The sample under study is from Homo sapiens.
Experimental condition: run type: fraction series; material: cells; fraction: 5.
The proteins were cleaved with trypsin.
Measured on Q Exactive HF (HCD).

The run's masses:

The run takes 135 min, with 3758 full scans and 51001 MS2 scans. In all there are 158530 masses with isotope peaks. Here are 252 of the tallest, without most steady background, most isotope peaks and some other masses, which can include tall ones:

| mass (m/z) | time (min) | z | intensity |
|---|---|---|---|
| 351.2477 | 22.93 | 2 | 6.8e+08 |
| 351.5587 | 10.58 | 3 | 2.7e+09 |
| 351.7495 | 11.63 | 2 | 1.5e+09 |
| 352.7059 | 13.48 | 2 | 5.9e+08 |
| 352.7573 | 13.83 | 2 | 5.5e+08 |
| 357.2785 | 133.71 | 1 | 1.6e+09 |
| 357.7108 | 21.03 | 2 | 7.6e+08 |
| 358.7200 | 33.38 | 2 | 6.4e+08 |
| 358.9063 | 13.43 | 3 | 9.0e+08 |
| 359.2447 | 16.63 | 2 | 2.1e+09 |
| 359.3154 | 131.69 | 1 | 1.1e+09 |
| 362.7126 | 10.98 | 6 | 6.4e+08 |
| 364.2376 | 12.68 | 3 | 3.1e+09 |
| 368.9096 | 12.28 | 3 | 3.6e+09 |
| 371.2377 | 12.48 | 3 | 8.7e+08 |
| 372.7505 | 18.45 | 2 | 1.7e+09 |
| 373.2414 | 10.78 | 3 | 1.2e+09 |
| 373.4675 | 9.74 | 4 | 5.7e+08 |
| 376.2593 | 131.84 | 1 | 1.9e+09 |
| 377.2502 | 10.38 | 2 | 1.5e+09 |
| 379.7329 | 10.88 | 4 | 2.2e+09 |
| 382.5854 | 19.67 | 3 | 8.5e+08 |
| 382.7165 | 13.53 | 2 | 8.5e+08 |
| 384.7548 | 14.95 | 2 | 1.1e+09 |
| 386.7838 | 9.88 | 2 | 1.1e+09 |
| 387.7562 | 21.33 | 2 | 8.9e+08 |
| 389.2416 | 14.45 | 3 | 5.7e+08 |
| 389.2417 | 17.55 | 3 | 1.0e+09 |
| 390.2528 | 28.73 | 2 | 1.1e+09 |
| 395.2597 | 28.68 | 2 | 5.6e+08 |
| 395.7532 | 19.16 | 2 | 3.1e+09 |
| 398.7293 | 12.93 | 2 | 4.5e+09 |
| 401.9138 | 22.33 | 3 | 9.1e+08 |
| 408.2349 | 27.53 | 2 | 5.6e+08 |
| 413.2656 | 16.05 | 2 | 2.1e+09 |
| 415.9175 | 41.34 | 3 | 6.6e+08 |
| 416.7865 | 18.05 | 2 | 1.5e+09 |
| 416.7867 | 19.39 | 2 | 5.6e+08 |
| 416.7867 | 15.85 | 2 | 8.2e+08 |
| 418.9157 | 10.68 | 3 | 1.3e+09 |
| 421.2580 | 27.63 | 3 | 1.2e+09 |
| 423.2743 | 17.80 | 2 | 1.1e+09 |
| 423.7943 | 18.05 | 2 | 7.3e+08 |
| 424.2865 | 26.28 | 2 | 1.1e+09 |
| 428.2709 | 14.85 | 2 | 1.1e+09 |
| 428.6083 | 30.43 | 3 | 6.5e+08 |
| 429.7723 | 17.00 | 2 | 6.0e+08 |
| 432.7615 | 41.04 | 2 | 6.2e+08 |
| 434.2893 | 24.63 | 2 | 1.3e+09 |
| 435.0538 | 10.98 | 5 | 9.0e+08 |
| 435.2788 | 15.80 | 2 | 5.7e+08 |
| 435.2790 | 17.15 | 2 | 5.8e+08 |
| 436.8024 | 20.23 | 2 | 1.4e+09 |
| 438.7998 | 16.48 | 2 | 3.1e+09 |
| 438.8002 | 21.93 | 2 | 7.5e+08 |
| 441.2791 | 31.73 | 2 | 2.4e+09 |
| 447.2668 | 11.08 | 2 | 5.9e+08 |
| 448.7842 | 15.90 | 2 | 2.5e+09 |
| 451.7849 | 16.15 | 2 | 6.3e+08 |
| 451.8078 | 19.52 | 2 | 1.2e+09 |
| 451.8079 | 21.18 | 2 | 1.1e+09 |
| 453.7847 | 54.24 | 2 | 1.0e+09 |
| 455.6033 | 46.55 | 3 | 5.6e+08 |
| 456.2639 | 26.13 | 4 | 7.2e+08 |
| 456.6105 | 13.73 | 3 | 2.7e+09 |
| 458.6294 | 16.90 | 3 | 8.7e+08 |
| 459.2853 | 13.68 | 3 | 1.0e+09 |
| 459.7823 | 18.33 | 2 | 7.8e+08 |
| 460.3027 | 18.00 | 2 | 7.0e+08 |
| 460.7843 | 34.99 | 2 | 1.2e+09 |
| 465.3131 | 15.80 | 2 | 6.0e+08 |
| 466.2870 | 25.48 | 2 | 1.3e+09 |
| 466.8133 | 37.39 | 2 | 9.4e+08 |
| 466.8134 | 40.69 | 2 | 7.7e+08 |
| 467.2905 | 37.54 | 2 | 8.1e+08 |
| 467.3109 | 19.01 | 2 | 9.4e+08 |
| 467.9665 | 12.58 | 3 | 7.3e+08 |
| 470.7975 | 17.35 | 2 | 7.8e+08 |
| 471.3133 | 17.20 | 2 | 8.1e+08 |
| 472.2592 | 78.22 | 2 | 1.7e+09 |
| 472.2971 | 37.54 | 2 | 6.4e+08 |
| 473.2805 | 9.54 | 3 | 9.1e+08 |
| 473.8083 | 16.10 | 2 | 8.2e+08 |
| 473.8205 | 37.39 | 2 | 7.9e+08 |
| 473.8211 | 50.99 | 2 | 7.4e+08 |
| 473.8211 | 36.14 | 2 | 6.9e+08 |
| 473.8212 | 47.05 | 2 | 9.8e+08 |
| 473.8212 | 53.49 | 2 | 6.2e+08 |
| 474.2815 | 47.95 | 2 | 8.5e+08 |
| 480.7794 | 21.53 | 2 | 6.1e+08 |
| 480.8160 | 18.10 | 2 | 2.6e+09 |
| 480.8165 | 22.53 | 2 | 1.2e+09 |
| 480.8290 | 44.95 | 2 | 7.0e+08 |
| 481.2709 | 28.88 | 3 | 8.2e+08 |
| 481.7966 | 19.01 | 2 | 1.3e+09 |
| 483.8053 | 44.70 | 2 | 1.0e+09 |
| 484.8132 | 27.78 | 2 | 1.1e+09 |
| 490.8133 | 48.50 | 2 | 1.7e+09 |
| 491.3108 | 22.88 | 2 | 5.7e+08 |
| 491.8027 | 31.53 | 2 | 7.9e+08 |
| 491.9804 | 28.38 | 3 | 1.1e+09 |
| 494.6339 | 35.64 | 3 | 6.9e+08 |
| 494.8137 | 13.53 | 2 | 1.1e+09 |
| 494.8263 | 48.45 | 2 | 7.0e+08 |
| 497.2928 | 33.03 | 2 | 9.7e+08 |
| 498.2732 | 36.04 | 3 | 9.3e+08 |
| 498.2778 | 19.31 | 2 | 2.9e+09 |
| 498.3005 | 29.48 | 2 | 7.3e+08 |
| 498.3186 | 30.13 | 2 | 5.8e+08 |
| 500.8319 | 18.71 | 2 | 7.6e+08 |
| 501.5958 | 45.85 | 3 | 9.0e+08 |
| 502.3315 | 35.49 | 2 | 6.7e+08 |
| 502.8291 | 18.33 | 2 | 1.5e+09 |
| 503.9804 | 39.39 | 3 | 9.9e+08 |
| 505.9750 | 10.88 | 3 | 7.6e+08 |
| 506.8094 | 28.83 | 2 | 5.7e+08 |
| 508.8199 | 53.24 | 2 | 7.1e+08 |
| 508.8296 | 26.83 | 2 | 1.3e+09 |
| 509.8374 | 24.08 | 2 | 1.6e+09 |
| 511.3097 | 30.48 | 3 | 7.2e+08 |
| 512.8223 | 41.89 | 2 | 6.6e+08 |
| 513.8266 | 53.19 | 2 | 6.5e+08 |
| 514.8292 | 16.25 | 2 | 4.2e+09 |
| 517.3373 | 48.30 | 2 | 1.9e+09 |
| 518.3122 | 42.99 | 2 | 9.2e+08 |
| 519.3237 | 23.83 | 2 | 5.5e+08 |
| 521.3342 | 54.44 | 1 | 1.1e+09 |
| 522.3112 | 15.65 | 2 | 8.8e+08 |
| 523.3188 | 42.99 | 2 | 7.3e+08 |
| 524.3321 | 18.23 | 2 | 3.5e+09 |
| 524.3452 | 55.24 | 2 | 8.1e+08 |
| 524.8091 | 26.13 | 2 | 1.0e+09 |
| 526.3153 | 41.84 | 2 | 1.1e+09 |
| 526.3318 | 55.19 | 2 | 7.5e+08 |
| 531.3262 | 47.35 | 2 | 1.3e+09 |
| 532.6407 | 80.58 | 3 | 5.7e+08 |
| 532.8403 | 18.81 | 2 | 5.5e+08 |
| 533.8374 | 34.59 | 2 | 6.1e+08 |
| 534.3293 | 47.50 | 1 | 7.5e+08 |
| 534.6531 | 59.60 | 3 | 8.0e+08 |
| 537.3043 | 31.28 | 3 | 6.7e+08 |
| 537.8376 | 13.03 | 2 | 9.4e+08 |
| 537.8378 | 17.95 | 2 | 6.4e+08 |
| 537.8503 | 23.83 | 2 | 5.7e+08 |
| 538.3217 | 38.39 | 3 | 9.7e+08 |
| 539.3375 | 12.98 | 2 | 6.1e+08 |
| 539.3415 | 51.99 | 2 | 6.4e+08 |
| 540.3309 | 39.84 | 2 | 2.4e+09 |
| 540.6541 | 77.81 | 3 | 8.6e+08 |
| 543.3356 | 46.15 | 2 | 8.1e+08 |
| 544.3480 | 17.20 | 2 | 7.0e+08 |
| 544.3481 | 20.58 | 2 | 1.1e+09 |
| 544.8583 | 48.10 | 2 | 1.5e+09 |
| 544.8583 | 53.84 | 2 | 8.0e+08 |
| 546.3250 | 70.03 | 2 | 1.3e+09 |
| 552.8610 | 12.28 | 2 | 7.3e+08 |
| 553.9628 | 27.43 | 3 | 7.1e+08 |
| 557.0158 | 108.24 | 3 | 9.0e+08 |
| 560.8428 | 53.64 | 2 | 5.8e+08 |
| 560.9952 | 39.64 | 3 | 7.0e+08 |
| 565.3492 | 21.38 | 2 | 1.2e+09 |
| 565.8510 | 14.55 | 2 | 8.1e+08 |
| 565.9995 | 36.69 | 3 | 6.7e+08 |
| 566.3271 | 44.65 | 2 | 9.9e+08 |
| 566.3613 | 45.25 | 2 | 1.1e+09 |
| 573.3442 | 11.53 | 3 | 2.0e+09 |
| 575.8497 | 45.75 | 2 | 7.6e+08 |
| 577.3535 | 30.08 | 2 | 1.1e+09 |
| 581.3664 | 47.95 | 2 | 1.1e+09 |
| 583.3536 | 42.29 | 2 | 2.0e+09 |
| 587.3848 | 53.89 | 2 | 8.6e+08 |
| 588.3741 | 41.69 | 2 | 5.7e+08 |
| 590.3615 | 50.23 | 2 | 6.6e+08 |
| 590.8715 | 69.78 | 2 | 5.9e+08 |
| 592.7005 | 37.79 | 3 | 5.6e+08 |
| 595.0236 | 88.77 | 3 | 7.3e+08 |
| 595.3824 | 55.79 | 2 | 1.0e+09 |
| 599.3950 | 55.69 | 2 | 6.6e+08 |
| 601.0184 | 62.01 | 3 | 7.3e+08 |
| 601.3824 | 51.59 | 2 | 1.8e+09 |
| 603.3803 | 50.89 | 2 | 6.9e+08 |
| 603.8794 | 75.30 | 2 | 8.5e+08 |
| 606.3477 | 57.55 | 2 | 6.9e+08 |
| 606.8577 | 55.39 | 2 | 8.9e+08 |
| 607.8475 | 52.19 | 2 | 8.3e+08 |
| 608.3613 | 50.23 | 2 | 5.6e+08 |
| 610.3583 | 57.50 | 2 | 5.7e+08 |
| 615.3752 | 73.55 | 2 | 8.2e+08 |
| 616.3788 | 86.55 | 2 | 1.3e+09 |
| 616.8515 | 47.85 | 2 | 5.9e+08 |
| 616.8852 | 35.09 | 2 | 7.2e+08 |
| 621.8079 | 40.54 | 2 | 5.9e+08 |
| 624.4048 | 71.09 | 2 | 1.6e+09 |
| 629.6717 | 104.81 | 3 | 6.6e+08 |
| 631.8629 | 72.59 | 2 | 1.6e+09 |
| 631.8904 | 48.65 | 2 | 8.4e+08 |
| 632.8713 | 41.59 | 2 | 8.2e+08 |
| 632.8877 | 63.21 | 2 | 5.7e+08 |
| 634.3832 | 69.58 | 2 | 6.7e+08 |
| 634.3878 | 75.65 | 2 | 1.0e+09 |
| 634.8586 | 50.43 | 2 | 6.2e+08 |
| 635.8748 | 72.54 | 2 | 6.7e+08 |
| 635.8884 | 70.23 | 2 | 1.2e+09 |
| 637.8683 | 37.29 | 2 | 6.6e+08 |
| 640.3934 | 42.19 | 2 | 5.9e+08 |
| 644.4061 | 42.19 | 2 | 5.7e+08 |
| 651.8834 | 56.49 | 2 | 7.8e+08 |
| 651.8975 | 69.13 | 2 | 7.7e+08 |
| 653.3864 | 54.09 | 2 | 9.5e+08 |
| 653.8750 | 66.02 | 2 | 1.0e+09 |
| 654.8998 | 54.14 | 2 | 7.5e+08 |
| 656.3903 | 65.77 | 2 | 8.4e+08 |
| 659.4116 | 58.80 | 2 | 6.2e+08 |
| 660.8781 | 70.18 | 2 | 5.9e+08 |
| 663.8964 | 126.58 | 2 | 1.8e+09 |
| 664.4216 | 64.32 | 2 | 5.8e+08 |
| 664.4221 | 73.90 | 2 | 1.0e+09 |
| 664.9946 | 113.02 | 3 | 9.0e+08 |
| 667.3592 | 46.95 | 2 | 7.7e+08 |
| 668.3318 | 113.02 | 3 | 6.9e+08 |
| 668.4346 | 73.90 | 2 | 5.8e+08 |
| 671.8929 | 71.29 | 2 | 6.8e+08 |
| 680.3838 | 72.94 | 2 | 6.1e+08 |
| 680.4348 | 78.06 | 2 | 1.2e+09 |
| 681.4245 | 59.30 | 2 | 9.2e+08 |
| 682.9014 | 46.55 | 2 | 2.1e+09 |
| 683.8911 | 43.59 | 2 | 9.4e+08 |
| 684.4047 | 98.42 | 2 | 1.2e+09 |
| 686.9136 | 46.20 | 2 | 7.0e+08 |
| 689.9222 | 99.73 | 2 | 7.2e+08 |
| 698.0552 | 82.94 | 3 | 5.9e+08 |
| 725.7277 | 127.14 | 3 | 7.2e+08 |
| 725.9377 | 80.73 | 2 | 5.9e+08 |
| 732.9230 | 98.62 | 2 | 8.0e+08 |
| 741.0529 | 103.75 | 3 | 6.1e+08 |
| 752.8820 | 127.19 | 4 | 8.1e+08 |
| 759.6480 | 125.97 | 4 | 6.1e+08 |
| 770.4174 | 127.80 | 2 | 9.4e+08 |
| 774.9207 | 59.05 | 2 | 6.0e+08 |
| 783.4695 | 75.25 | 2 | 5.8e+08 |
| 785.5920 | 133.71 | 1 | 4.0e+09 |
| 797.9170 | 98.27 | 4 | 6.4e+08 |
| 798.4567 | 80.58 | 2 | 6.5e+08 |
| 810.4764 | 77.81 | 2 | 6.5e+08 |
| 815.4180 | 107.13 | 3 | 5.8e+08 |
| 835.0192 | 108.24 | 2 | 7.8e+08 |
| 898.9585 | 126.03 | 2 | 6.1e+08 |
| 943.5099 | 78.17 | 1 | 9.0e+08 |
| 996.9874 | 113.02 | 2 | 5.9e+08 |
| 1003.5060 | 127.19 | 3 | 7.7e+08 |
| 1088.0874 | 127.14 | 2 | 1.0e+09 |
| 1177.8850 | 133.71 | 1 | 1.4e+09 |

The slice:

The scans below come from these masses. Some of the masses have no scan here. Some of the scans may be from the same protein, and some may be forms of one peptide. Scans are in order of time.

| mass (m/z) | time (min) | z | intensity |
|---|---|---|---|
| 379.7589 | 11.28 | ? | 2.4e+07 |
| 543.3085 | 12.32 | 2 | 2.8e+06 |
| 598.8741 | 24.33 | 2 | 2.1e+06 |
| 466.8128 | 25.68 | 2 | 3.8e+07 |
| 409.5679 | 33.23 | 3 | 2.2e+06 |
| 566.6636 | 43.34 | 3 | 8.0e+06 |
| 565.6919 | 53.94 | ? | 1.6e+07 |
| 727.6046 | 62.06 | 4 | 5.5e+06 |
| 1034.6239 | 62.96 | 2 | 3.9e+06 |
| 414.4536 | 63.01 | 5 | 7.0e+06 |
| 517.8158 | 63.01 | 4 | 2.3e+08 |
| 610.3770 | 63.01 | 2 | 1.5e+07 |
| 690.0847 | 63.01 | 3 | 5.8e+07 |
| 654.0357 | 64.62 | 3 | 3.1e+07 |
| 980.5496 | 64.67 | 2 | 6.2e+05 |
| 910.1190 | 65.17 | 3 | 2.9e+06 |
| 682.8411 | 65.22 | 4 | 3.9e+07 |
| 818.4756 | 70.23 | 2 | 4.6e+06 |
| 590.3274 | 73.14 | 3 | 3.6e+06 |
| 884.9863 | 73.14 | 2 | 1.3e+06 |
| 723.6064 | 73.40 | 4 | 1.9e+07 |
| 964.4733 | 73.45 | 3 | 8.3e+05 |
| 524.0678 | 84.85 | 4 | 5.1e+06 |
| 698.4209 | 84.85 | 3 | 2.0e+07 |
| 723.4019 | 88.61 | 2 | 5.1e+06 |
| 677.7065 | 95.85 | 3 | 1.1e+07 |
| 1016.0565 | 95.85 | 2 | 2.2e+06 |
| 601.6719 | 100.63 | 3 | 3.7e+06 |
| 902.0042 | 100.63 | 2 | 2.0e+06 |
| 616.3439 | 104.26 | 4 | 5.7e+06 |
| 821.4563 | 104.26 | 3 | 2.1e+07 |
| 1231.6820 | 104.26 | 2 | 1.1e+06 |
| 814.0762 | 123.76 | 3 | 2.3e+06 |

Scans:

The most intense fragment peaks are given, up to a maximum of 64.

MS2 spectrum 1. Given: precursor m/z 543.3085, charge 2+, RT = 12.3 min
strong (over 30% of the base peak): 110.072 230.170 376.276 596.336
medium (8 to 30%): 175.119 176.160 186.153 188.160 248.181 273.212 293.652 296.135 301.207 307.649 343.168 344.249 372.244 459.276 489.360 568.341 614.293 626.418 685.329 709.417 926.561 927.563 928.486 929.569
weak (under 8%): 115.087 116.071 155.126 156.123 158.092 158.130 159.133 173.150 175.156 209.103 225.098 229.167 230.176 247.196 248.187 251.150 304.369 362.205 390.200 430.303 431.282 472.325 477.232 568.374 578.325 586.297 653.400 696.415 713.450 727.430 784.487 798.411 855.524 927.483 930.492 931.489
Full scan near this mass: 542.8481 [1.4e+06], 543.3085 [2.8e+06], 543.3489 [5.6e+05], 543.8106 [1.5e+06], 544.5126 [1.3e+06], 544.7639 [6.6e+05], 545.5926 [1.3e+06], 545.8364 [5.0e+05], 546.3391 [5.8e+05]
Annotated peaks: [(175.119, "y1 +R"), (472.325, "y4 +ALI"), (696.415, "y6 +SH"), (390.200, "b1 +(tmt)-C(cam)"), (477.232, "b2 +S"), (614.293, "b3 +H"), (685.329, "b4 +A"), (343.168, "b4^2"), (798.411, "b5 +L"), (158.092, "y1-NH3"), (362.205, "a1"), (586.297, "a3"), (110.072, "Imm-H"), (230.170, "tag ion")]
Possible sequences:
1. (tmt)-C(cam)SHALIR (prob. 95%)

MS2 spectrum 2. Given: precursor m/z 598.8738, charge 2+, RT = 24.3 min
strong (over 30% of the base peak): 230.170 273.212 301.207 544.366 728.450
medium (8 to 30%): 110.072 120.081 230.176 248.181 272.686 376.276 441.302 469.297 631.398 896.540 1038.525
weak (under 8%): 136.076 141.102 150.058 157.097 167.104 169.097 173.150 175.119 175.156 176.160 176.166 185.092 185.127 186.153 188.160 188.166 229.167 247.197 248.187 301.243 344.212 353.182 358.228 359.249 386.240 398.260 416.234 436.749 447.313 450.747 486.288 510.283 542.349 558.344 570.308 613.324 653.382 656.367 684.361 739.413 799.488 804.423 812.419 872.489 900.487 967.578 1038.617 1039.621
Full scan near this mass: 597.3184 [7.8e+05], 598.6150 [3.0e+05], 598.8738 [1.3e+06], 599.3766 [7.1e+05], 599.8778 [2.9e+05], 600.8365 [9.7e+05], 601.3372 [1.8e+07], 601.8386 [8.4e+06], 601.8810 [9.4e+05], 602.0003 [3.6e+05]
Annotated peaks: [(376.276, "y1 +K(tmt)"), (447.313, "y2 +A"), (544.366, "y3 +P"), (631.398, "y4 +S"), (728.450, "y5 +P"), (799.488, "y6 +A"), (896.540, "y7 +P"), (301.207, "b1 +(tmt)-A"), (398.260, "b2 +P"), (469.297, "b3 +A"), (653.382, "b5 +PS"), (359.249, "y1-NH3"), (273.212, "a1"), (441.302, "a3"), (141.102, "internal PA-CO"), (157.097, "internal PS-CO"), (169.097, "internal PA"), (185.092, "internal PS"), (353.182, "internal PAPS"), (230.170, "tag ion")]
Possible sequences:
1. (tmt)-APAPSPAK(tmt) (prob. 99%)

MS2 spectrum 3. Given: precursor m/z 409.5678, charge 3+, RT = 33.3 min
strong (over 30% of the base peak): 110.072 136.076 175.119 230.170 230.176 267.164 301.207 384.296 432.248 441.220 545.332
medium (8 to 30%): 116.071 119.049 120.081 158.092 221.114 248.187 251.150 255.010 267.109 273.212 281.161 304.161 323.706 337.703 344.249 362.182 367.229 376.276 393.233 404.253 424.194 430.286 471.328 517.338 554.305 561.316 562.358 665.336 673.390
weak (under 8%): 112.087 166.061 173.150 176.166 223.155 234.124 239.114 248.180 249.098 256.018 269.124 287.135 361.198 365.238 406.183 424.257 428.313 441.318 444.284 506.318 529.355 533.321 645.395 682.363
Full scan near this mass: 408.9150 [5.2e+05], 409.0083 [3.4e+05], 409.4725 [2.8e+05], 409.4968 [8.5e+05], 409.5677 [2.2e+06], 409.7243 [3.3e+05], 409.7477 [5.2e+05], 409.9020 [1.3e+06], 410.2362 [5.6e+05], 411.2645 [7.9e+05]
Annotated peaks: [(175.119, "y1 +R"), (304.161, "y2 +E"), (441.220, "y3 +H"), (221.114, "y3^2"), (554.305, "y4 +L"), (682.363, "y5 +Q"), (301.207, "b1 +(tmt)-A"), (432.248, "b2 +M"), (545.332, "b3 +L"), (673.390, "b4 +Q"), (158.092, "y1-NH3"), (287.135, "y2-NH3"), (424.194, "y3-NH3"), (665.336, "y5-NH3"), (273.212, "a1"), (404.253, "a2"), (517.338, "a3"), (645.395, "a4"), (223.155, "internal LH-CO"), (239.114, "internal HE-CO"), (249.098, "internal HE-H2O"), (251.150, "internal LH"), (267.109, "internal HE"), (110.072, "Imm-H"), (112.087, "Imm-R-NH3"), (230.170, "tag ion")]
Possible sequences:
1. (tmt)-AMLQLHER (prob. 99%)

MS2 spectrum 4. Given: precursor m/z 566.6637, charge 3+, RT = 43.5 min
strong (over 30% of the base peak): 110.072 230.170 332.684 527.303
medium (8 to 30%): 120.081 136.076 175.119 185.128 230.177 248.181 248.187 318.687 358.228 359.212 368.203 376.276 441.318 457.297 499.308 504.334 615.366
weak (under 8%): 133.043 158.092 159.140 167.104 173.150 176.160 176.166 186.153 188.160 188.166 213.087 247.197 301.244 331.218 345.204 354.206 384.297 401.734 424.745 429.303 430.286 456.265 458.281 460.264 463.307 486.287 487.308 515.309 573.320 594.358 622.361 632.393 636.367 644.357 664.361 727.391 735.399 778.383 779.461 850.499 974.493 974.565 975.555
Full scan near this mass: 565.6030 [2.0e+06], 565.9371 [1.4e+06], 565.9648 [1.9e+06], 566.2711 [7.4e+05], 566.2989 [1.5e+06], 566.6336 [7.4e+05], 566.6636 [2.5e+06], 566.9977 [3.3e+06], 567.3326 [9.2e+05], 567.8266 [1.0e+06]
Annotated peaks: [(376.276, "y1 +K(tmt)"), (504.334, "y2 +Q"), (632.393, "y3 +Q"), (779.461, "y4 +F"), (850.499, "y5 +A"), (359.212, "b1 +(tmt)-E"), (456.265, "b2 +P"), (527.303, "b3 +A"), (664.361, "b4 +H"), (332.684, "b4^2"), (735.399, "b5 +A"), (368.203, "b5^2"), (424.745, "b6^2 +L"), (460.264, "b7^2 +A"), (487.308, "y2-NH3"), (615.366, "y3-NH3"), (331.218, "a1"), (499.308, "a3"), (636.367, "a4"), (185.128, "internal AL"), (110.072, "Imm-H"), (120.081, "Imm-F"), (230.170, "tag ion")]
Possible sequences:
1. (tmt)-EPAHALAFQQK(tmt) (prob. 99%)

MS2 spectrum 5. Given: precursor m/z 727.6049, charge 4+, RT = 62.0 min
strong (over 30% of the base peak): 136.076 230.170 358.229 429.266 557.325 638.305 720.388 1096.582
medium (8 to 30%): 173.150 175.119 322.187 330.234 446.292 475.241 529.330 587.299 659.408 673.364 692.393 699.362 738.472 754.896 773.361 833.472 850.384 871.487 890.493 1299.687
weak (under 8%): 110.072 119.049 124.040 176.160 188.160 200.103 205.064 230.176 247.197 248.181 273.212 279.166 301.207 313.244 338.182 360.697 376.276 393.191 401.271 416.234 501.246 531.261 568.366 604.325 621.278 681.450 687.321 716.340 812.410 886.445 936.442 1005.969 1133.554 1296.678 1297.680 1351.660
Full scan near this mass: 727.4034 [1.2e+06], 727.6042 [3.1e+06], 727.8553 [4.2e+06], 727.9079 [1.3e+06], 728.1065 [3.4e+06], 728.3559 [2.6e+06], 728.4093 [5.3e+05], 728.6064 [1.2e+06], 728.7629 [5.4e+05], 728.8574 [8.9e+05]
Annotated peaks: [(338.182, "y2 +RY"), (501.246, "y3 +Y"), (638.305, "y4 +H"), (850.384, "y6 +PD"), (604.325, "y7^2 +K(tmt)"), (754.896, "y10^2 +GPF"), (812.410, "y11^2 +D"), (358.229, "b1 +(tmt)-Q"), (429.266, "b2 +A"), (557.325, "b3 +Q"), (720.388, "b4 +Y"), (833.472, "b5 +L"), (890.493, "b6 +G"), (621.278, "y4-NH3"), (330.234, "a1"), (401.271, "a2"), (529.330, "a3"), (692.393, "a4"), (200.103, "internal AQ"), (205.064, "internal GM(ox)"), (659.408, "internal GPFK(tmt)"), (110.072, "Imm-H"), (136.076, "Imm-Y"), (230.170, "tag ion")]
Possible sequences:
1. (tmt)-QAQYLGM(ox)SC(cam)DGPFK(tmt)PDHYRY (prob. 99%)
Probable co-eluting peptide: (tmt)-QPLLGPPESMR, charge 2, m/z 727.41; its peaks: y1 175.119, y3 393.191, b3 568.366, b4 681.450, y6 716.340, b5 738.472, y7 773.361, y8 886.445, y10 1096.582

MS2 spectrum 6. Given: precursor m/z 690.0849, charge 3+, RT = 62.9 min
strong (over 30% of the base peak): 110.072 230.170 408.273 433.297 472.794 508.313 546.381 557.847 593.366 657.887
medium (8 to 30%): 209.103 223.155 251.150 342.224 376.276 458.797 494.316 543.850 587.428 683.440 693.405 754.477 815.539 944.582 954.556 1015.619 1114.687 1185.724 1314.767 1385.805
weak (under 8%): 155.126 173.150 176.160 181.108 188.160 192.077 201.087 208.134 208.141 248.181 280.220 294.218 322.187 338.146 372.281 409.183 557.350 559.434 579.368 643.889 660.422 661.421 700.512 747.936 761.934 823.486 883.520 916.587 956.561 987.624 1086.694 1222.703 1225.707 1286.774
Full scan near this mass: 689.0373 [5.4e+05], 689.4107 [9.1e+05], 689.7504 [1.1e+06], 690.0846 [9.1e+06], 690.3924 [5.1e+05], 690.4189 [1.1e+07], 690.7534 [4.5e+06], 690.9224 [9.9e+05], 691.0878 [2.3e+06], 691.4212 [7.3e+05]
Annotated peaks: [(376.276, "y1 +K(tmt)"), (433.297, "y2 +G"), (546.381, "y3 +L"), (683.440, "y4 +H"), (342.224, "y4^2"), (754.477, "y5 +A"), (883.520, "y6 +E"), (954.556, "y7 +A"), (587.428, "b1 +(tmt)-K(tmt)"), (294.218, "b1^2"), (700.512, "b2 +L"), (815.539, "b3 +D"), (408.273, "b3^2"), (944.582, "b4 +E"), (472.794, "b4^2"), (1015.619, "b5 +A"), (508.313, "b5^2"), (1114.687, "b6 +V"), (557.847, "b6^2"), (1185.724, "b7 +A"), (593.366, "b7^2"), (1314.767, "b8 +E"), (657.887, "b8^2"), (1385.805, "b9 +A"), (693.405, "b9^2"), (761.934, "b10^2 +H"), (559.434, "a1"), (916.587, "a4"), (987.624, "a5"), (1086.694, "a6"), (1286.774, "a8"), (181.108, "internal AH-CO"), (201.087, "internal EA"), (209.103, "internal AH"), (223.155, "internal HL-CO"), (251.150, "internal HL"), (322.187, "internal AHL"), (338.146, "internal EAH"), (409.183, "internal AEAH"), (110.072, "Imm-H"), (230.170, "tag ion")]
Possible sequences:
1. (tmt)-K(tmt)LDEAVAEAHLGK(tmt) (prob. 99%)

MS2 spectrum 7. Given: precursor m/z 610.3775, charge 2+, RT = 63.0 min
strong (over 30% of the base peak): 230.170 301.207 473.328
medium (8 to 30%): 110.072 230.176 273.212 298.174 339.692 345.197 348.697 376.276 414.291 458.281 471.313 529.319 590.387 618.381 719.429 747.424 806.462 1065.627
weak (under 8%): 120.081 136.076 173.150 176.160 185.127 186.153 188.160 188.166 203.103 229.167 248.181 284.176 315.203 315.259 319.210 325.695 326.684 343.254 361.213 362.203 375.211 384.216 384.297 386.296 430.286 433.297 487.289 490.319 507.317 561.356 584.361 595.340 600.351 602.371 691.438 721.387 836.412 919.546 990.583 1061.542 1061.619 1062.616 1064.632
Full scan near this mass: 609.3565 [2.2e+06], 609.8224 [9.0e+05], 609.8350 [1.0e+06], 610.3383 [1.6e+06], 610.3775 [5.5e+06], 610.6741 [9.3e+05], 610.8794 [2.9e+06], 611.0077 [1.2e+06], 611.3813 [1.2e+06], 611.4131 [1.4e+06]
Annotated peaks: [(376.276, "y1 +K(tmt)"), (473.328, "y2 +P"), (602.371, "y3 +E"), (806.462, "y5 +GF"), (919.546, "y6 +L"), (301.207, "b1 +(tmt)-A"), (414.291, "b2 +L"), (471.313, "b3 +G"), (618.381, "b4 +F"), (747.424, "b5 +E"), (584.361, "y3-H2O"), (273.212, "a1"), (386.296, "a2"), (590.387, "a4"), (719.429, "a5"), (120.081, "Imm-F"), (230.170, "tag ion")]
Possible sequences:
1. (tmt)-ALGFEPK(tmt) (prob. 99%)

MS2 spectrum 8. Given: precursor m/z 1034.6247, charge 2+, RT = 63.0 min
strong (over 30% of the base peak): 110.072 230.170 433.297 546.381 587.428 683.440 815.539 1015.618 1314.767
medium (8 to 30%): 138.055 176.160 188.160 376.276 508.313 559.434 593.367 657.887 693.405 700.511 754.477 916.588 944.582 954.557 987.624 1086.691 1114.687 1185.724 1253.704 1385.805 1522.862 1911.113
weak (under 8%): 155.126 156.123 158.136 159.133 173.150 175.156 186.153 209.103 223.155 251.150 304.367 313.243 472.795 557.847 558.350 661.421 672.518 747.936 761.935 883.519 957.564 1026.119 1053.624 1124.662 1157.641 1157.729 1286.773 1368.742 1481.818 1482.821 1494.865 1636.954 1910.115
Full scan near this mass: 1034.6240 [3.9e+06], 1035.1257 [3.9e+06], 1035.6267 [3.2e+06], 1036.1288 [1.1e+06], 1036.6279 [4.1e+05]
Same neutral mass as scan 6, at another charge and at about the same time. The peaks in common include scan 6's b10^2, y1, y2, y3, y4, y5, y6 and y7.
Annotated peaks: [(376.276, "y1 +K(tmt)"), (433.297, "y2 +G"), (546.381, "y3 +L"), (683.440, "y4 +H"), (754.477, "y5 +A"), (883.519, "y6 +E"), (954.557, "y7 +A"), (1053.624, "y8 +V"), (1124.662, "y9 +A"), (1253.704, "y10 +E"), (1368.742, "y11 +D"), (1481.818, "y12 +L"), (587.428, "b1 +(tmt)-K(tmt)"), (700.511, "b2 +L"), (815.539, "b3 +D"), (944.582, "b4 +E"), (1015.618, "b5 +A"), (1114.687, "b6 +V"), (557.847, "b6^2"), (1185.724, "b7 +A"), (593.367, "b7^2"), (1314.767, "b8 +E"), (657.887, "b8^2"), (1385.805, "b9 +A"), (693.405, "b9^2"), (1522.862, "b10 +H"), (761.935, "b10^2"), (559.434, "a1"), (672.518, "a2"), (916.588, "a4"), (987.624, "a5"), (1086.691, "a6"), (1157.729, "a7"), (1286.773, "a8"), (1494.865, "a10"), (209.103, "internal AH"), (223.155, "internal HL-CO"), (251.150, "internal HL"), (110.072, "Imm-H"), (230.170, "tag ion"), (558.350, "b6^2 iso1"), (1482.821, "y12 iso1")]
Possible sequences:
1. (tmt)-K(tmt)LDEAVAEAHLGK(tmt) (prob. 99%)

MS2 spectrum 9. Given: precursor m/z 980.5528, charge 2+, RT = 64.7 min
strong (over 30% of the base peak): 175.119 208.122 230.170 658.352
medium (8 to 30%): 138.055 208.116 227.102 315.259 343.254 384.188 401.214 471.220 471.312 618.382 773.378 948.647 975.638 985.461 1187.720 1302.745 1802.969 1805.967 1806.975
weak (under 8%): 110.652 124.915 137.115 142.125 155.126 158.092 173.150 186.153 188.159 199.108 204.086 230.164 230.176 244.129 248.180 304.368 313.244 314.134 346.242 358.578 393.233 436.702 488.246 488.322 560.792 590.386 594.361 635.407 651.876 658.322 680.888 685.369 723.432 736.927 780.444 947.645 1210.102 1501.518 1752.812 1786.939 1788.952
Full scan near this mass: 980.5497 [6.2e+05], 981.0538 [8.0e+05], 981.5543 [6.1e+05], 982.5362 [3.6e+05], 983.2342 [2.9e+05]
Annotated peaks: [(175.119, "y1 +R"), (401.214, "y3 +PE"), (488.246, "y4 +S"), (658.352, "y6 +GI"), (773.378, "y7 +D"), (985.461, "y9 +PD"), (343.254, "b1 +(tmt)-I"), (471.312, "b2 +Q"), (618.382, "b3 +F"), (975.638, "b4 +K(tmt)"), (1187.720, "b6 +PD"), (594.361, "b6^2"), (1302.745, "b7 +D"), (651.876, "b7^2"), (736.927, "b9^2 +GI"), (780.444, "b10^2 +S"), (158.092, "y1-NH3"), (384.188, "y3-NH3"), (471.220, "y4-NH3"), (315.259, "a1"), (590.386, "a3"), (947.645, "a4"), (199.108, "internal PE-CO"), (227.102, "internal PE"), (314.134, "internal SPE"), (685.369, "internal K(tmt)PDD"), (230.170, "tag ion"), (948.647, "a4 iso1")]
Possible sequences:
1. (tmt)-IQFK(tmt)PDDGISPER (prob. 99%)

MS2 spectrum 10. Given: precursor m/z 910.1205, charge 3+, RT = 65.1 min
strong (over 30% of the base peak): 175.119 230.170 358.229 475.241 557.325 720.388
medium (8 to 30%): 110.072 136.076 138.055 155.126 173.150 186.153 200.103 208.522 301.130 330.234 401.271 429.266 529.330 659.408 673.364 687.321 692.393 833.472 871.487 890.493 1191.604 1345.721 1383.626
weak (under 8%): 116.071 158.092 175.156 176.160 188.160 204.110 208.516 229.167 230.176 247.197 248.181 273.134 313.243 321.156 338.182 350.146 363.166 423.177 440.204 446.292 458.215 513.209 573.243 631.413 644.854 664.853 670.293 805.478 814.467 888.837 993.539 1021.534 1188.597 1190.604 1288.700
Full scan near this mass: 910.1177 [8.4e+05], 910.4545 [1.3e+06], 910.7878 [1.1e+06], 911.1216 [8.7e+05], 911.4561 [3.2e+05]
Compared with scan 5, this peptide measures about 179.05 Da lighter. Recurring here: scan 5's b1, b2, b3, b4, b5 and b6.
Annotated peaks: [(175.119, "y1 +R"), (338.182, "y2 +Y"), (475.241, "y3 +H"), (687.321, "y5 +PD"), (1288.700, "y8 +PFK(tmt)"), (644.854, "y8^2"), (1345.721, "y9 +G"), (673.364, "y9^2"), (358.229, "b1 +(tmt)-Q"), (429.266, "b2 +A"), (557.325, "b3 +Q"), (720.388, "b4 +Y"), (833.472, "b5 +L"), (890.493, "b6 +G"), (1021.534, "b7 +M"), (1383.626, "b10 +SC(cam)D"), (158.092, "y1-NH3"), (321.156, "y2-NH3"), (458.215, "y3-NH3"), (573.243, "y4-NH3"), (670.293, "y5-NH3"), (664.853, "y9-NH3^2"), (330.234, "a1"), (401.271, "a2"), (529.330, "a3"), (692.393, "a4"), (805.478, "a5"), (993.539, "a7"), (200.103, "internal AQ"), (273.134, "internal HY-CO"), (301.130, "internal HY"), (350.146, "internal PDH"), (363.166, "internal AQY"), (513.209, "internal PDHY"), (659.408, "internal GPFK(tmt)"), (814.467, "internal PFK(tmt)PD"), (110.072, "Imm-H"), (136.076, "Imm-Y"), (230.170, "tag ion")]
Possible sequences:
1. (tmt)-QAQYLGMSC(cam)DGPFK(tmt)PDHYR (prob. 99%)

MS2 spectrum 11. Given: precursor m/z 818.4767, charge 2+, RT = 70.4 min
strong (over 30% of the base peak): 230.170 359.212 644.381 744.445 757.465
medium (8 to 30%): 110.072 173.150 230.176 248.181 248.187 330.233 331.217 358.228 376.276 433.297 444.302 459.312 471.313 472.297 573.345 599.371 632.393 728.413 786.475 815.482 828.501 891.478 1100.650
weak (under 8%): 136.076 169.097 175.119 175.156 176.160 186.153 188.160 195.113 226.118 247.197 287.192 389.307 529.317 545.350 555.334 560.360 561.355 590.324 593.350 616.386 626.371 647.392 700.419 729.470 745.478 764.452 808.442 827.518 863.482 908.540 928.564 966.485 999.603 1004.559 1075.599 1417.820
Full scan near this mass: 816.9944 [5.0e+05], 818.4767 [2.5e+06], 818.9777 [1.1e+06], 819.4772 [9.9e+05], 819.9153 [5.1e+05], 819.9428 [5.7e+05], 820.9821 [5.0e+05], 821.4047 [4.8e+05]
Annotated peaks: [(376.276, "y1 +K(tmt)"), (433.297, "y2 +G"), (561.355, "y3 +Q"), (632.393, "y4 +A"), (745.478, "y5 +L"), (908.540, "y6 +Y"), (358.228, "b1 +(tmt)-Q"), (471.313, "b2 +L"), (599.371, "b3 +Q"), (728.413, "b4 +E"), (891.478, "b5 +Y"), (1004.559, "b6 +L"), (1075.599, "b7 +A"), (330.233, "a1"), (700.419, "a4"), (863.482, "a5"), (136.076, "Imm-Y"), (230.170, "tag ion")]
Possible sequences:
1. (tmt)-QLQEYLAQGK(tmt) (prob. 99%)

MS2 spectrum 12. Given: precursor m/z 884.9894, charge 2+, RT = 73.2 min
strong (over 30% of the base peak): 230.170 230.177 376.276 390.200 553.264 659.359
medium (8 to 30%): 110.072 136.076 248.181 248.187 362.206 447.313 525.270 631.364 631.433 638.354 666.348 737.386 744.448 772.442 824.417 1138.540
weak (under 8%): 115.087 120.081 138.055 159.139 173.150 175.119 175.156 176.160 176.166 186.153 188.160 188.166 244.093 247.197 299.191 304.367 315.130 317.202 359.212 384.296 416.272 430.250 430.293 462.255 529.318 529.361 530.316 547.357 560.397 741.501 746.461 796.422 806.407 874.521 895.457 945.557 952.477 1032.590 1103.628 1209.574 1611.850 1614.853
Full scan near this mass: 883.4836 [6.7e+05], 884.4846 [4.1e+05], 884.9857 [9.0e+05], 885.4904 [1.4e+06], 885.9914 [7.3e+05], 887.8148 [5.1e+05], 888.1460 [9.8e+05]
Annotated peaks: [(376.276, "y1 +K(tmt)"), (447.313, "y2 +A"), (560.397, "y3 +L"), (631.433, "y4 +A"), (746.461, "y5 +D"), (874.521, "y7 +GA"), (945.557, "y8 +A"), (1032.590, "y9 +S"), (1103.628, "y10 +A"), (390.200, "b1 +(tmt)-C(cam)"), (553.264, "b2 +Y"), (666.348, "b3 +I"), (737.386, "b4 +A"), (824.417, "b5 +S"), (895.457, "b6 +A"), (952.477, "b7 +G"), (1138.540, "b9 +AD"), (1209.574, "b10 +A"), (806.407, "b5-H2O"), (362.206, "a1"), (525.270, "a2"), (638.354, "a3"), (796.422, "a5"), (244.093, "internal GAD"), (315.130, "internal AGAD"), (136.076, "Imm-Y"), (230.170, "tag ion")]
Possible sequences:
1. (tmt)-C(cam)YIASAGADALAK(tmt) (prob. 99%)

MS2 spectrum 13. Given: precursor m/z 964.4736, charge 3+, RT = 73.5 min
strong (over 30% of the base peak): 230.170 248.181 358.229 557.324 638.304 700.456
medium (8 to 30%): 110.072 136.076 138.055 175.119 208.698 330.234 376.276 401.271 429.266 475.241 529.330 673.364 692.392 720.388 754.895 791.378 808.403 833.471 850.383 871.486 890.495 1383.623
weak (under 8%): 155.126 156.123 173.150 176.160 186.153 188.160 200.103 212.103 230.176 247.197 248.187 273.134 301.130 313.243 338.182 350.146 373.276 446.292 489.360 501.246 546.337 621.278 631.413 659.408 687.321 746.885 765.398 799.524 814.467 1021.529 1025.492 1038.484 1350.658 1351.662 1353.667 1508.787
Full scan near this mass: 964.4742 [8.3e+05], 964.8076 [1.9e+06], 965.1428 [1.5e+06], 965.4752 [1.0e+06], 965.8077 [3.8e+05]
Relative to scan 5, the neutral mass is about 15.99 Da lighter. Shared peaks include scan 5's b4, b5, b6, y2, y3, y4, y6 and y10^2.
Annotated peaks: [(338.182, "y2 +RY"), (501.246, "y3 +Y"), (638.304, "y4 +H"), (850.383, "y6 +PD"), (1508.787, "y10"), (754.895, "y10^2"), (358.229, "b1 +(tmt)-Q"), (429.266, "b2 +A"), (557.324, "b3 +Q"), (720.388, "b4 +Y"), (833.471, "b5 +L"), (890.495, "b6 +G"), (1021.529, "b7 +M"), (1383.623, "b10 +SC(cam)D"), (621.278, "y4-NH3"), (330.234, "a1"), (401.271, "a2"), (529.330, "a3"), (692.392, "a4"), (200.103, "internal AQ"), (273.134, "internal HY-CO"), (301.130, "internal HY"), (350.146, "internal PDH"), (659.408, "internal GPFK(tmt)"), (814.467, "internal PFK(tmt)PD"), (110.072, "Imm-H"), (136.076, "Imm-Y"), (230.170, "tag ion")]
Possible sequences:
1. (tmt)-QAQYLGMSC(cam)DGPFK(tmt)PDHYRY (prob. 99%)

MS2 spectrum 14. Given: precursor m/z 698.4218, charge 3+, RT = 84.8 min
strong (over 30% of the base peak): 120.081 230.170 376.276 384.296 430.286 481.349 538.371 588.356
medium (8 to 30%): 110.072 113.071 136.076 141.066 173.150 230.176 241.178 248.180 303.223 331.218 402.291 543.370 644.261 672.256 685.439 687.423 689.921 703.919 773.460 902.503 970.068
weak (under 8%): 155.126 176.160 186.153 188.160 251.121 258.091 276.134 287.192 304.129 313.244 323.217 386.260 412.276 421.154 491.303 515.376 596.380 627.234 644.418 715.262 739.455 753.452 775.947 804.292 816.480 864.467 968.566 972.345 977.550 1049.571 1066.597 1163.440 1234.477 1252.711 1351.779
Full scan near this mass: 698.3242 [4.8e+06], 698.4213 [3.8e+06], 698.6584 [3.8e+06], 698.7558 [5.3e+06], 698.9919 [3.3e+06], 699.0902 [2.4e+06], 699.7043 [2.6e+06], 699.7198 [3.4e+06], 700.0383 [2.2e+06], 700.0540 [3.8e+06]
Annotated peaks: [(376.276, "y1 +K(tmt)"), (491.303, "y2 +D"), (588.356, "y3 +P"), (687.423, "y4 +V"), (596.380, "y6^2 +FK(tmt)"), (775.947, "y9^2 +TEE"), (331.218, "b1 +(tmt)-T"), (430.286, "b2 +V"), (543.370, "b3 +I"), (644.418, "b4 +T"), (773.460, "b5 +E"), (902.503, "b6 +E"), (1049.571, "b7 +F"), (703.919, "b8^2 +K(tmt)"), (753.452, "b9^2 +V"), (412.276, "b2-H2O"), (303.223, "a1"), (402.291, "a2"), (515.376, "a3"), (120.081, "Imm-F"), (230.170, "tag ion")]
Possible sequences:
1. (tmt)-TVITEEFK(tmt)VPDK(tmt) (prob. 99%)

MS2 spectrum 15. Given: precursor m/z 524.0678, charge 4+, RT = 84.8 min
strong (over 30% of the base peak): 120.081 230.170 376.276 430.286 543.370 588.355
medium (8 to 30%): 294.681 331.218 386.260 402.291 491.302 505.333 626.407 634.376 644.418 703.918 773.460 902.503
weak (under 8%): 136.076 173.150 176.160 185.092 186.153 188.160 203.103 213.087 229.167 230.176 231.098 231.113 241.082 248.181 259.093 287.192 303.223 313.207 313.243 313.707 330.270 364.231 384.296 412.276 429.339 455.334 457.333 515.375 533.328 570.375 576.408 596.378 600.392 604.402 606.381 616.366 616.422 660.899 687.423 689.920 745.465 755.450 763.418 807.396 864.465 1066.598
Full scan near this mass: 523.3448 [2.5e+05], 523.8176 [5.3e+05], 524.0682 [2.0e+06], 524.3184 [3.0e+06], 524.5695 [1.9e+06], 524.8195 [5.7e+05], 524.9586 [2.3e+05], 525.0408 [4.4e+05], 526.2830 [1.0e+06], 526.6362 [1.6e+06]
The same neutral mass as scan 14, in a different charge state and at about the same time. The peaks in common include that scan's b5, b6, b8^2, y1, y2, y3, y4 and y6^2.
Annotated peaks: [(376.276, "y1 +K(tmt)"), (491.302, "y2 +D"), (588.355, "y3 +P"), (294.681, "y3^2"), (687.423, "y4 +V"), (596.378, "y6^2 +FK(tmt)"), (660.899, "y7^2 +E"), (331.218, "b1 +(tmt)-T"), (430.286, "b2 +V"), (543.370, "b3 +I"), (644.418, "b4 +T"), (773.460, "b5 +E"), (902.503, "b6 +E"), (703.918, "b8^2 +FK(tmt)"), (412.276, "b2-H2O"), (626.407, "b4-H2O"), (755.450, "b5-H2O"), (303.223, "a1"), (402.291, "a2"), (515.375, "a3"), (616.422, "a4"), (745.465, "a5"), (185.092, "internal PD-CO"), (203.103, "internal TE-CO"), (213.087, "internal PD"), (231.098, "internal TE"), (241.082, "internal EE-H2O"), (259.093, "internal EE"), (429.339, "internal K(tmt)V-CO"), (457.333, "internal K(tmt)V"), (505.333, "internal FK(tmt)"), (604.402, "internal FK(tmt)V"), (616.366, "internal EFK(tmt)-H2O"), (634.376, "internal EFK(tmt)"), (763.418, "internal EEFK(tmt)"), (120.081, "Imm-F"), (230.170, "tag ion")]
Possible sequences:
1. (tmt)-TVITEEFK(tmt)VPDK(tmt) (prob. 99%)

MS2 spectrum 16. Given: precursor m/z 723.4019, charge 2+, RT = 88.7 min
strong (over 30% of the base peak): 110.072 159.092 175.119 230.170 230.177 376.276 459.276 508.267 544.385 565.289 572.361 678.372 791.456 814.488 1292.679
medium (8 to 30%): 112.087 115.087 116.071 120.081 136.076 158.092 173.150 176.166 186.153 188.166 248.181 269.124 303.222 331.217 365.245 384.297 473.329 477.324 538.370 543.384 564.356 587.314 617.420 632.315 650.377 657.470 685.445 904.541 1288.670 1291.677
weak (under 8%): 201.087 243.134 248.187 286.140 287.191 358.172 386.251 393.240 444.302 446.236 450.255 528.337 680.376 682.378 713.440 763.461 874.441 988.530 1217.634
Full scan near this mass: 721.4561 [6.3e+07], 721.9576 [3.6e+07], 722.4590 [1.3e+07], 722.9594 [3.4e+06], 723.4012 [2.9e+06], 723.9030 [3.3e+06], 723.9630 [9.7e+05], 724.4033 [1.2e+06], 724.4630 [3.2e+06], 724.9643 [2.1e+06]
Annotated peaks: [(175.119, "y1 +R"), (446.236, "y4 +AAE"), (632.315, "y5 +W"), (874.441, "y7 +LE"), (331.217, "b1 +(tmt)-T"), (459.276, "b2 +Q"), (572.361, "b3 +I"), (685.445, "b4 +L"), (814.488, "b5 +E"), (158.092, "y1-NH3"), (358.172, "y3-NH3"), (303.222, "a1"), (112.087, "Imm-R-NH3"), (159.092, "Imm-W"), (230.170, "tag ion")]
Possible sequences:
1. (tmt)-TQILEWAAER (prob. 99%)

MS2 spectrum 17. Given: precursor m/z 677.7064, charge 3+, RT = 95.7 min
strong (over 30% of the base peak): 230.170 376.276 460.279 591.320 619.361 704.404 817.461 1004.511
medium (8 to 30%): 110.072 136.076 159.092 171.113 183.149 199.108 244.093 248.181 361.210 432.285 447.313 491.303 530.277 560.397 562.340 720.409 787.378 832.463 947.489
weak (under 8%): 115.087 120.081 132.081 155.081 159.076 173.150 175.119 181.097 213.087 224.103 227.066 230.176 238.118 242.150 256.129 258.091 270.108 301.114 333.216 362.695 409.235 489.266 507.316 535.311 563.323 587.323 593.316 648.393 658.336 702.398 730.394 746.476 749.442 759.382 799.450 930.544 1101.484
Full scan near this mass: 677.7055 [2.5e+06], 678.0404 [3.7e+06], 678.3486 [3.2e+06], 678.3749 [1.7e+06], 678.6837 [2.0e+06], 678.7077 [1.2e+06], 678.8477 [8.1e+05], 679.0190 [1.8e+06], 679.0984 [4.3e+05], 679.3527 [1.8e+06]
Annotated peaks: [(376.276, "y1 +K(tmt)"), (491.303, "y2 +D"), (562.340, "y3 +A"), (619.361, "y4 +G"), (720.409, "y5 +T"), (817.461, "y6 +P"), (409.235, "y6^2"), (930.544, "y7 +L"), (361.210, "b1 +(tmt)-M"), (460.279, "b2 +V"), (591.320, "b3 +M"), (704.404, "b4 +I"), (832.463, "b5 +Q"), (947.489, "b6 +D"), (1004.511, "b7 +G"), (702.398, "y5-H2O"), (799.450, "y6-H2O"), (333.216, "a1"), (432.285, "a2"), (563.323, "a3"), (155.081, "internal GP"), (159.076, "internal TG"), (171.113, "internal PT-CO"), (181.097, "internal PT-H2O"), (199.108, "internal PT"), (238.118, "internal PTG-H2O"), (242.150, "internal IQ"), (244.093, "internal QD"), (256.129, "internal PTG"), (270.108, "internal DGP"), (301.114, "internal QDG"), (230.170, "tag ion")]
Possible sequences:
1. (tmt)-MVMIQDGPLPTGADK(tmt) (prob. 99%)

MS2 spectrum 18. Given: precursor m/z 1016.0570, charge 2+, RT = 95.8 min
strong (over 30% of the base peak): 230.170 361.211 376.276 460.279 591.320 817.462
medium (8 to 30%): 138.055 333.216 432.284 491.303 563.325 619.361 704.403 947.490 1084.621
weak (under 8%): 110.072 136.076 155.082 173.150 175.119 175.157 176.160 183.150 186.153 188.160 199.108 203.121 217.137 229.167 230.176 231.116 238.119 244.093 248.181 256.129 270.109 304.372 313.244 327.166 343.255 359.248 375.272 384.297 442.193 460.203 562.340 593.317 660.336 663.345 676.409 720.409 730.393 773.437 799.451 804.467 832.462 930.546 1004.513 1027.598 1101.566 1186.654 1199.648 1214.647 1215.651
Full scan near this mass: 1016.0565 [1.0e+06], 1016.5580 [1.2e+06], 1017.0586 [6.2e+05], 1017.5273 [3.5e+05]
Same neutral mass as scan 17, in a different charge state and at about the same time. The peaks in common include scan 17's b7, y1, y2, y3, y4, y5, y6 and y7.
Annotated peaks: [(376.276, "y1 +K(tmt)"), (491.303, "y2 +D"), (562.340, "y3 +A"), (619.361, "y4 +G"), (720.409, "y5 +T"), (817.462, "y6 +P"), (930.546, "y7 +L"), (1027.598, "y8 +P"), (1084.621, "y9 +G"), (1199.648, "y10 +D"), (361.211, "b1 +(tmt)-M"), (460.279, "b2 +V"), (591.320, "b3 +M"), (704.403, "b4 +I"), (832.462, "b5 +Q"), (947.490, "b6 +D"), (1004.513, "b7 +G"), (1101.566, "b8 +P"), (1214.647, "b9 +L"), (359.248, "y1-NH3"), (799.451, "y6-H2O"), (333.216, "a1"), (432.284, "a2"), (563.325, "a3"), (676.409, "a4"), (804.467, "a5"), (1186.654, "a9"), (155.082, "internal GP"), (199.108, "internal PT"), (203.121, "internal VM-CO"), (231.116, "internal VM"), (238.119, "internal PTG-H2O"), (244.093, "internal QD"), (256.129, "internal PTG"), (270.109, "internal DGP"), (327.166, "internal PTGA"), (442.193, "internal PTGAD"), (230.170, "tag ion"), (1215.651, "b9 iso1")]
Possible sequences:
1. (tmt)-MVMIQDGPLPTGADK(tmt) (prob. 99%)

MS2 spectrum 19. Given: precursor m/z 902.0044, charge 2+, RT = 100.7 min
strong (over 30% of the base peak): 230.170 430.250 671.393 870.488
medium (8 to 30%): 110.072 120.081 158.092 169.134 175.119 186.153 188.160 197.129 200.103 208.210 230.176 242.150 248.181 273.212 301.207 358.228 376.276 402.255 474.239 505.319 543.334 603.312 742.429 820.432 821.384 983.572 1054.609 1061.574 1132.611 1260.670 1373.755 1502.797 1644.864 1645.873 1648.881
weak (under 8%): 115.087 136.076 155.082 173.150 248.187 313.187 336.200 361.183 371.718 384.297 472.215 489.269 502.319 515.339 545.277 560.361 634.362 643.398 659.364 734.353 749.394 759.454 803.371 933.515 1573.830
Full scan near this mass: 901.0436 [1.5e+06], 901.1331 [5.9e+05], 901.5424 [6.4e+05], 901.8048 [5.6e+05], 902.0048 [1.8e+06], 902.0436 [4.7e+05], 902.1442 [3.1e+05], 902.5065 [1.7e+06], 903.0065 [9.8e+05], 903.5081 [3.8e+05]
Annotated peaks: [(175.119, "y1 +R"), (361.183, "y3 +GE"), (749.394, "y6 +FLQ"), (820.432, "y7 +A"), (933.515, "y8 +I"), (1061.574, "y9 +Q"), (1132.611, "y10 +A"), (1260.670, "y11 +Q"), (1373.755, "y12 +L"), (1502.797, "y13 +E"), (301.207, "b1 +(tmt)-A"), (430.250, "b2 +E"), (543.334, "b3 +L"), (671.393, "b4 +Q"), (742.429, "b5 +A"), (870.488, "b6 +Q"), (983.572, "b7 +I"), (1054.609, "b8 +A"), (158.092, "y1-NH3"), (472.215, "y4-NH3"), (273.212, "a1"), (402.255, "a2"), (515.339, "a3"), (643.398, "a4"), (200.103, "internal QA"), (242.150, "internal LQ"), (313.187, "internal LQA"), (120.081, "Imm-F"), (230.170, "tag ion")]
Possible sequences:
1. (tmt)-AELQAQIAFLQGER (prob. 99%)

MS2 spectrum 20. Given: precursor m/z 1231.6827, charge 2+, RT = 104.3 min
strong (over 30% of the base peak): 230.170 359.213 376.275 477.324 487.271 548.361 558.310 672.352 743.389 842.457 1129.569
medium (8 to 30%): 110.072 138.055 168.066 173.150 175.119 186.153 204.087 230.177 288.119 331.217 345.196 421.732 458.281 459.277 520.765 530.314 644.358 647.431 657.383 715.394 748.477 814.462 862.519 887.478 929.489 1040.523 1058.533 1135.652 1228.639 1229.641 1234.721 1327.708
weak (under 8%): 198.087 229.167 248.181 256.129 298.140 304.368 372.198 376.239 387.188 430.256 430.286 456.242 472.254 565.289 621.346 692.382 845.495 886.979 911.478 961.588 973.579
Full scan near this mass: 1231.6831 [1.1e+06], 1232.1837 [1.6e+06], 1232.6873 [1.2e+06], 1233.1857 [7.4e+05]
Annotated peaks: [(376.275, "y1 +K(tmt)"), (477.324, "y2 +T"), (548.361, "y3 +A"), (647.431, "y4 +V"), (748.477, "y5 +T"), (862.519, "y6 +N"), (961.588, "y7 +V"), (1135.652, "y9 +SS"), (1234.721, "y10 +V"), (359.213, "b1 +(tmt)-E"), (487.271, "b2 +Q"), (558.310, "b3 +A"), (672.352, "b4 +N"), (743.389, "b5 +A"), (842.457, "b6 +V"), (929.489, "b7 +S"), (1058.533, "b8 +E"), (1129.569, "b9 +A"), (1228.639, "b10 +V"), (1327.708, "b11 +V"), (845.495, "y6-NH3"), (911.478, "b7-H2O"), (1040.523, "b8-H2O"), (331.217, "a1"), (459.277, "a2"), (530.314, "a3"), (644.358, "a4"), (715.394, "a5"), (814.462, "a6"), (288.119, "internal SEA"), (387.188, "internal AVSE"), (230.170, "tag ion"), (1229.641, "b10 iso1")]
Possible sequences:
1. (tmt)-EQANAVSEAVVSSVNTVATK(tmt) (prob. 99%)

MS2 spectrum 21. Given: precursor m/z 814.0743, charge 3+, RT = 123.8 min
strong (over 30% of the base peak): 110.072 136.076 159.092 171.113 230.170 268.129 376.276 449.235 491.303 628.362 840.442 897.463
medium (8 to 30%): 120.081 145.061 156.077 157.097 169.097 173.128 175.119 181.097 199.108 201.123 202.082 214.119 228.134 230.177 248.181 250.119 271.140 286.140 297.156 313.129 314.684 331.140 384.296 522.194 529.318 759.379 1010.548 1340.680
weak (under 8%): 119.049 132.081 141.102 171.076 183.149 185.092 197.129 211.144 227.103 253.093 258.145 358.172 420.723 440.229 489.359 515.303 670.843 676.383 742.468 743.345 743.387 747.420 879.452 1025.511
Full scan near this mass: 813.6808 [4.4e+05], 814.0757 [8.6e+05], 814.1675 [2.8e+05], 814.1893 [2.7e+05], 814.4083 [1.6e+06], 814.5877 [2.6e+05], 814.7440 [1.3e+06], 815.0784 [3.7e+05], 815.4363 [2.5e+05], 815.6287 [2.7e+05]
Annotated peaks: no assignments
Possible sequences: no reliable match

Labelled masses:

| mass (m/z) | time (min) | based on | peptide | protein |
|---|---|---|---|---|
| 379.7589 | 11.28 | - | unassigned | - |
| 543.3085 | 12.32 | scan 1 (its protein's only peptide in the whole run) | (tmt)-C(cam)SHALIR | DDAH2 (rests on one peptide) |
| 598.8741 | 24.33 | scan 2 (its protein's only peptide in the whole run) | (tmt)-APAPSPAK(tmt) | PALM (rests on one peptide) |
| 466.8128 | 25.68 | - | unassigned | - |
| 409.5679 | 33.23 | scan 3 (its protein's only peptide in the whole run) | (tmt)-AMLQLHER | INTS4 (rests on one peptide) |
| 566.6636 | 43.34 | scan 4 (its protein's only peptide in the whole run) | (tmt)-EPAHALAFQQK(tmt) | RBM33 (rests on one peptide) |
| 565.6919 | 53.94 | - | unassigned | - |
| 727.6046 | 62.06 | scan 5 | (tmt)-QAQYLGM(ox)SC(cam)DGPFK(tmt)PDHYRY | AHCY |
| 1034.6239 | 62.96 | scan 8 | (tmt)-K(tmt)LDEAVAEAHLGK(tmt) | AHCY |
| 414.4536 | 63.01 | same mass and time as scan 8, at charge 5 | (tmt)-K(tmt)LDEAVAEAHLGK(tmt) | AHCY |
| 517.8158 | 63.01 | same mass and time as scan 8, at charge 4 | (tmt)-K(tmt)LDEAVAEAHLGK(tmt) | AHCY |
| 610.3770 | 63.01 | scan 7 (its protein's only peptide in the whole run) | (tmt)-ALGFEPK(tmt) | CETN2 (rests on one peptide) |
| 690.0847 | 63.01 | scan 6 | (tmt)-K(tmt)LDEAVAEAHLGK(tmt) | AHCY |
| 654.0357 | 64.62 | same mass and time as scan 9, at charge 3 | (tmt)-IQFK(tmt)PDDGISPER | FUBP3 |
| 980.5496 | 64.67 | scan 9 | (tmt)-IQFK(tmt)PDDGISPER | FUBP3 |
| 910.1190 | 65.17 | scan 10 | (tmt)-QAQYLGMSC(cam)DGPFK(tmt)PDHYR | AHCY |
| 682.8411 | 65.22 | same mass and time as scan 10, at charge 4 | (tmt)-QAQYLGMSC(cam)DGPFK(tmt)PDHYR | AHCY |
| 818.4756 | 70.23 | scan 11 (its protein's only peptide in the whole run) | (tmt)-QLQEYLAQGK(tmt) | SFT2D3 (rests on one peptide) |
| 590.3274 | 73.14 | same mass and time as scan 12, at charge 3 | (tmt)-C(cam)YIASAGADALAK(tmt) | STRN |
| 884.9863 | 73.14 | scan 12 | (tmt)-C(cam)YIASAGADALAK(tmt) | STRN |
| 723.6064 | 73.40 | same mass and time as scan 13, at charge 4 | (tmt)-QAQYLGMSC(cam)DGPFK(tmt)PDHYRY | AHCY |
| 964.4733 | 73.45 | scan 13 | (tmt)-QAQYLGMSC(cam)DGPFK(tmt)PDHYRY | AHCY |
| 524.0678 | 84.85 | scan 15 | (tmt)-TVITEEFK(tmt)VPDK(tmt) | FUBP3 |
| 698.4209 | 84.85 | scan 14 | (tmt)-TVITEEFK(tmt)VPDK(tmt) | FUBP3 |
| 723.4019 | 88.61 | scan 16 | (tmt)-TQILEWAAER | ENG |
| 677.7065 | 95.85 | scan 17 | (tmt)-MVMIQDGPLPTGADK(tmt) | FUBP3 |
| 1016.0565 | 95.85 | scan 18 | (tmt)-MVMIQDGPLPTGADK(tmt) | FUBP3 |
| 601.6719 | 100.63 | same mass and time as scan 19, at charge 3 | (tmt)-AELQAQIAFLQGER | STRN |
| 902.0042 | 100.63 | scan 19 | (tmt)-AELQAQIAFLQGER | STRN |
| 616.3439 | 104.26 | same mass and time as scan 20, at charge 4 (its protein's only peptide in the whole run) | (tmt)-EQANAVSEAVVSSVNTVATK(tmt) | SNCG (rests on one peptide) |
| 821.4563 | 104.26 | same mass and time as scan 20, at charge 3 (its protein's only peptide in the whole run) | (tmt)-EQANAVSEAVVSSVNTVATK(tmt) | SNCG (rests on one peptide) |
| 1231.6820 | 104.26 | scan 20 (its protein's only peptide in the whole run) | (tmt)-EQANAVSEAVVSSVNTVATK(tmt) | SNCG (rests on one peptide) |
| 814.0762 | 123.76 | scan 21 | unassigned | - |

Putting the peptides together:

- Scans 5, 6, 8, 10 and 13: 3 peptides of Adenosylhomocysteinase (AHCY, P23526). These scans cover residues 389-401 and 413-432 of its 432 residues.
- Scans 9, 14, 15, 17 and 18: 3 peptides of Far upstream element-binding protein 3 (FUBP3, Q96I24). These scans cover residues 76-87, 196-210 and 287-299 of its 572 residues.
- Scans 12 and 19: 2 peptides of Striatin (STRN, O43815). These scans cover residues 75-88 and 765-777 of its 780 residues.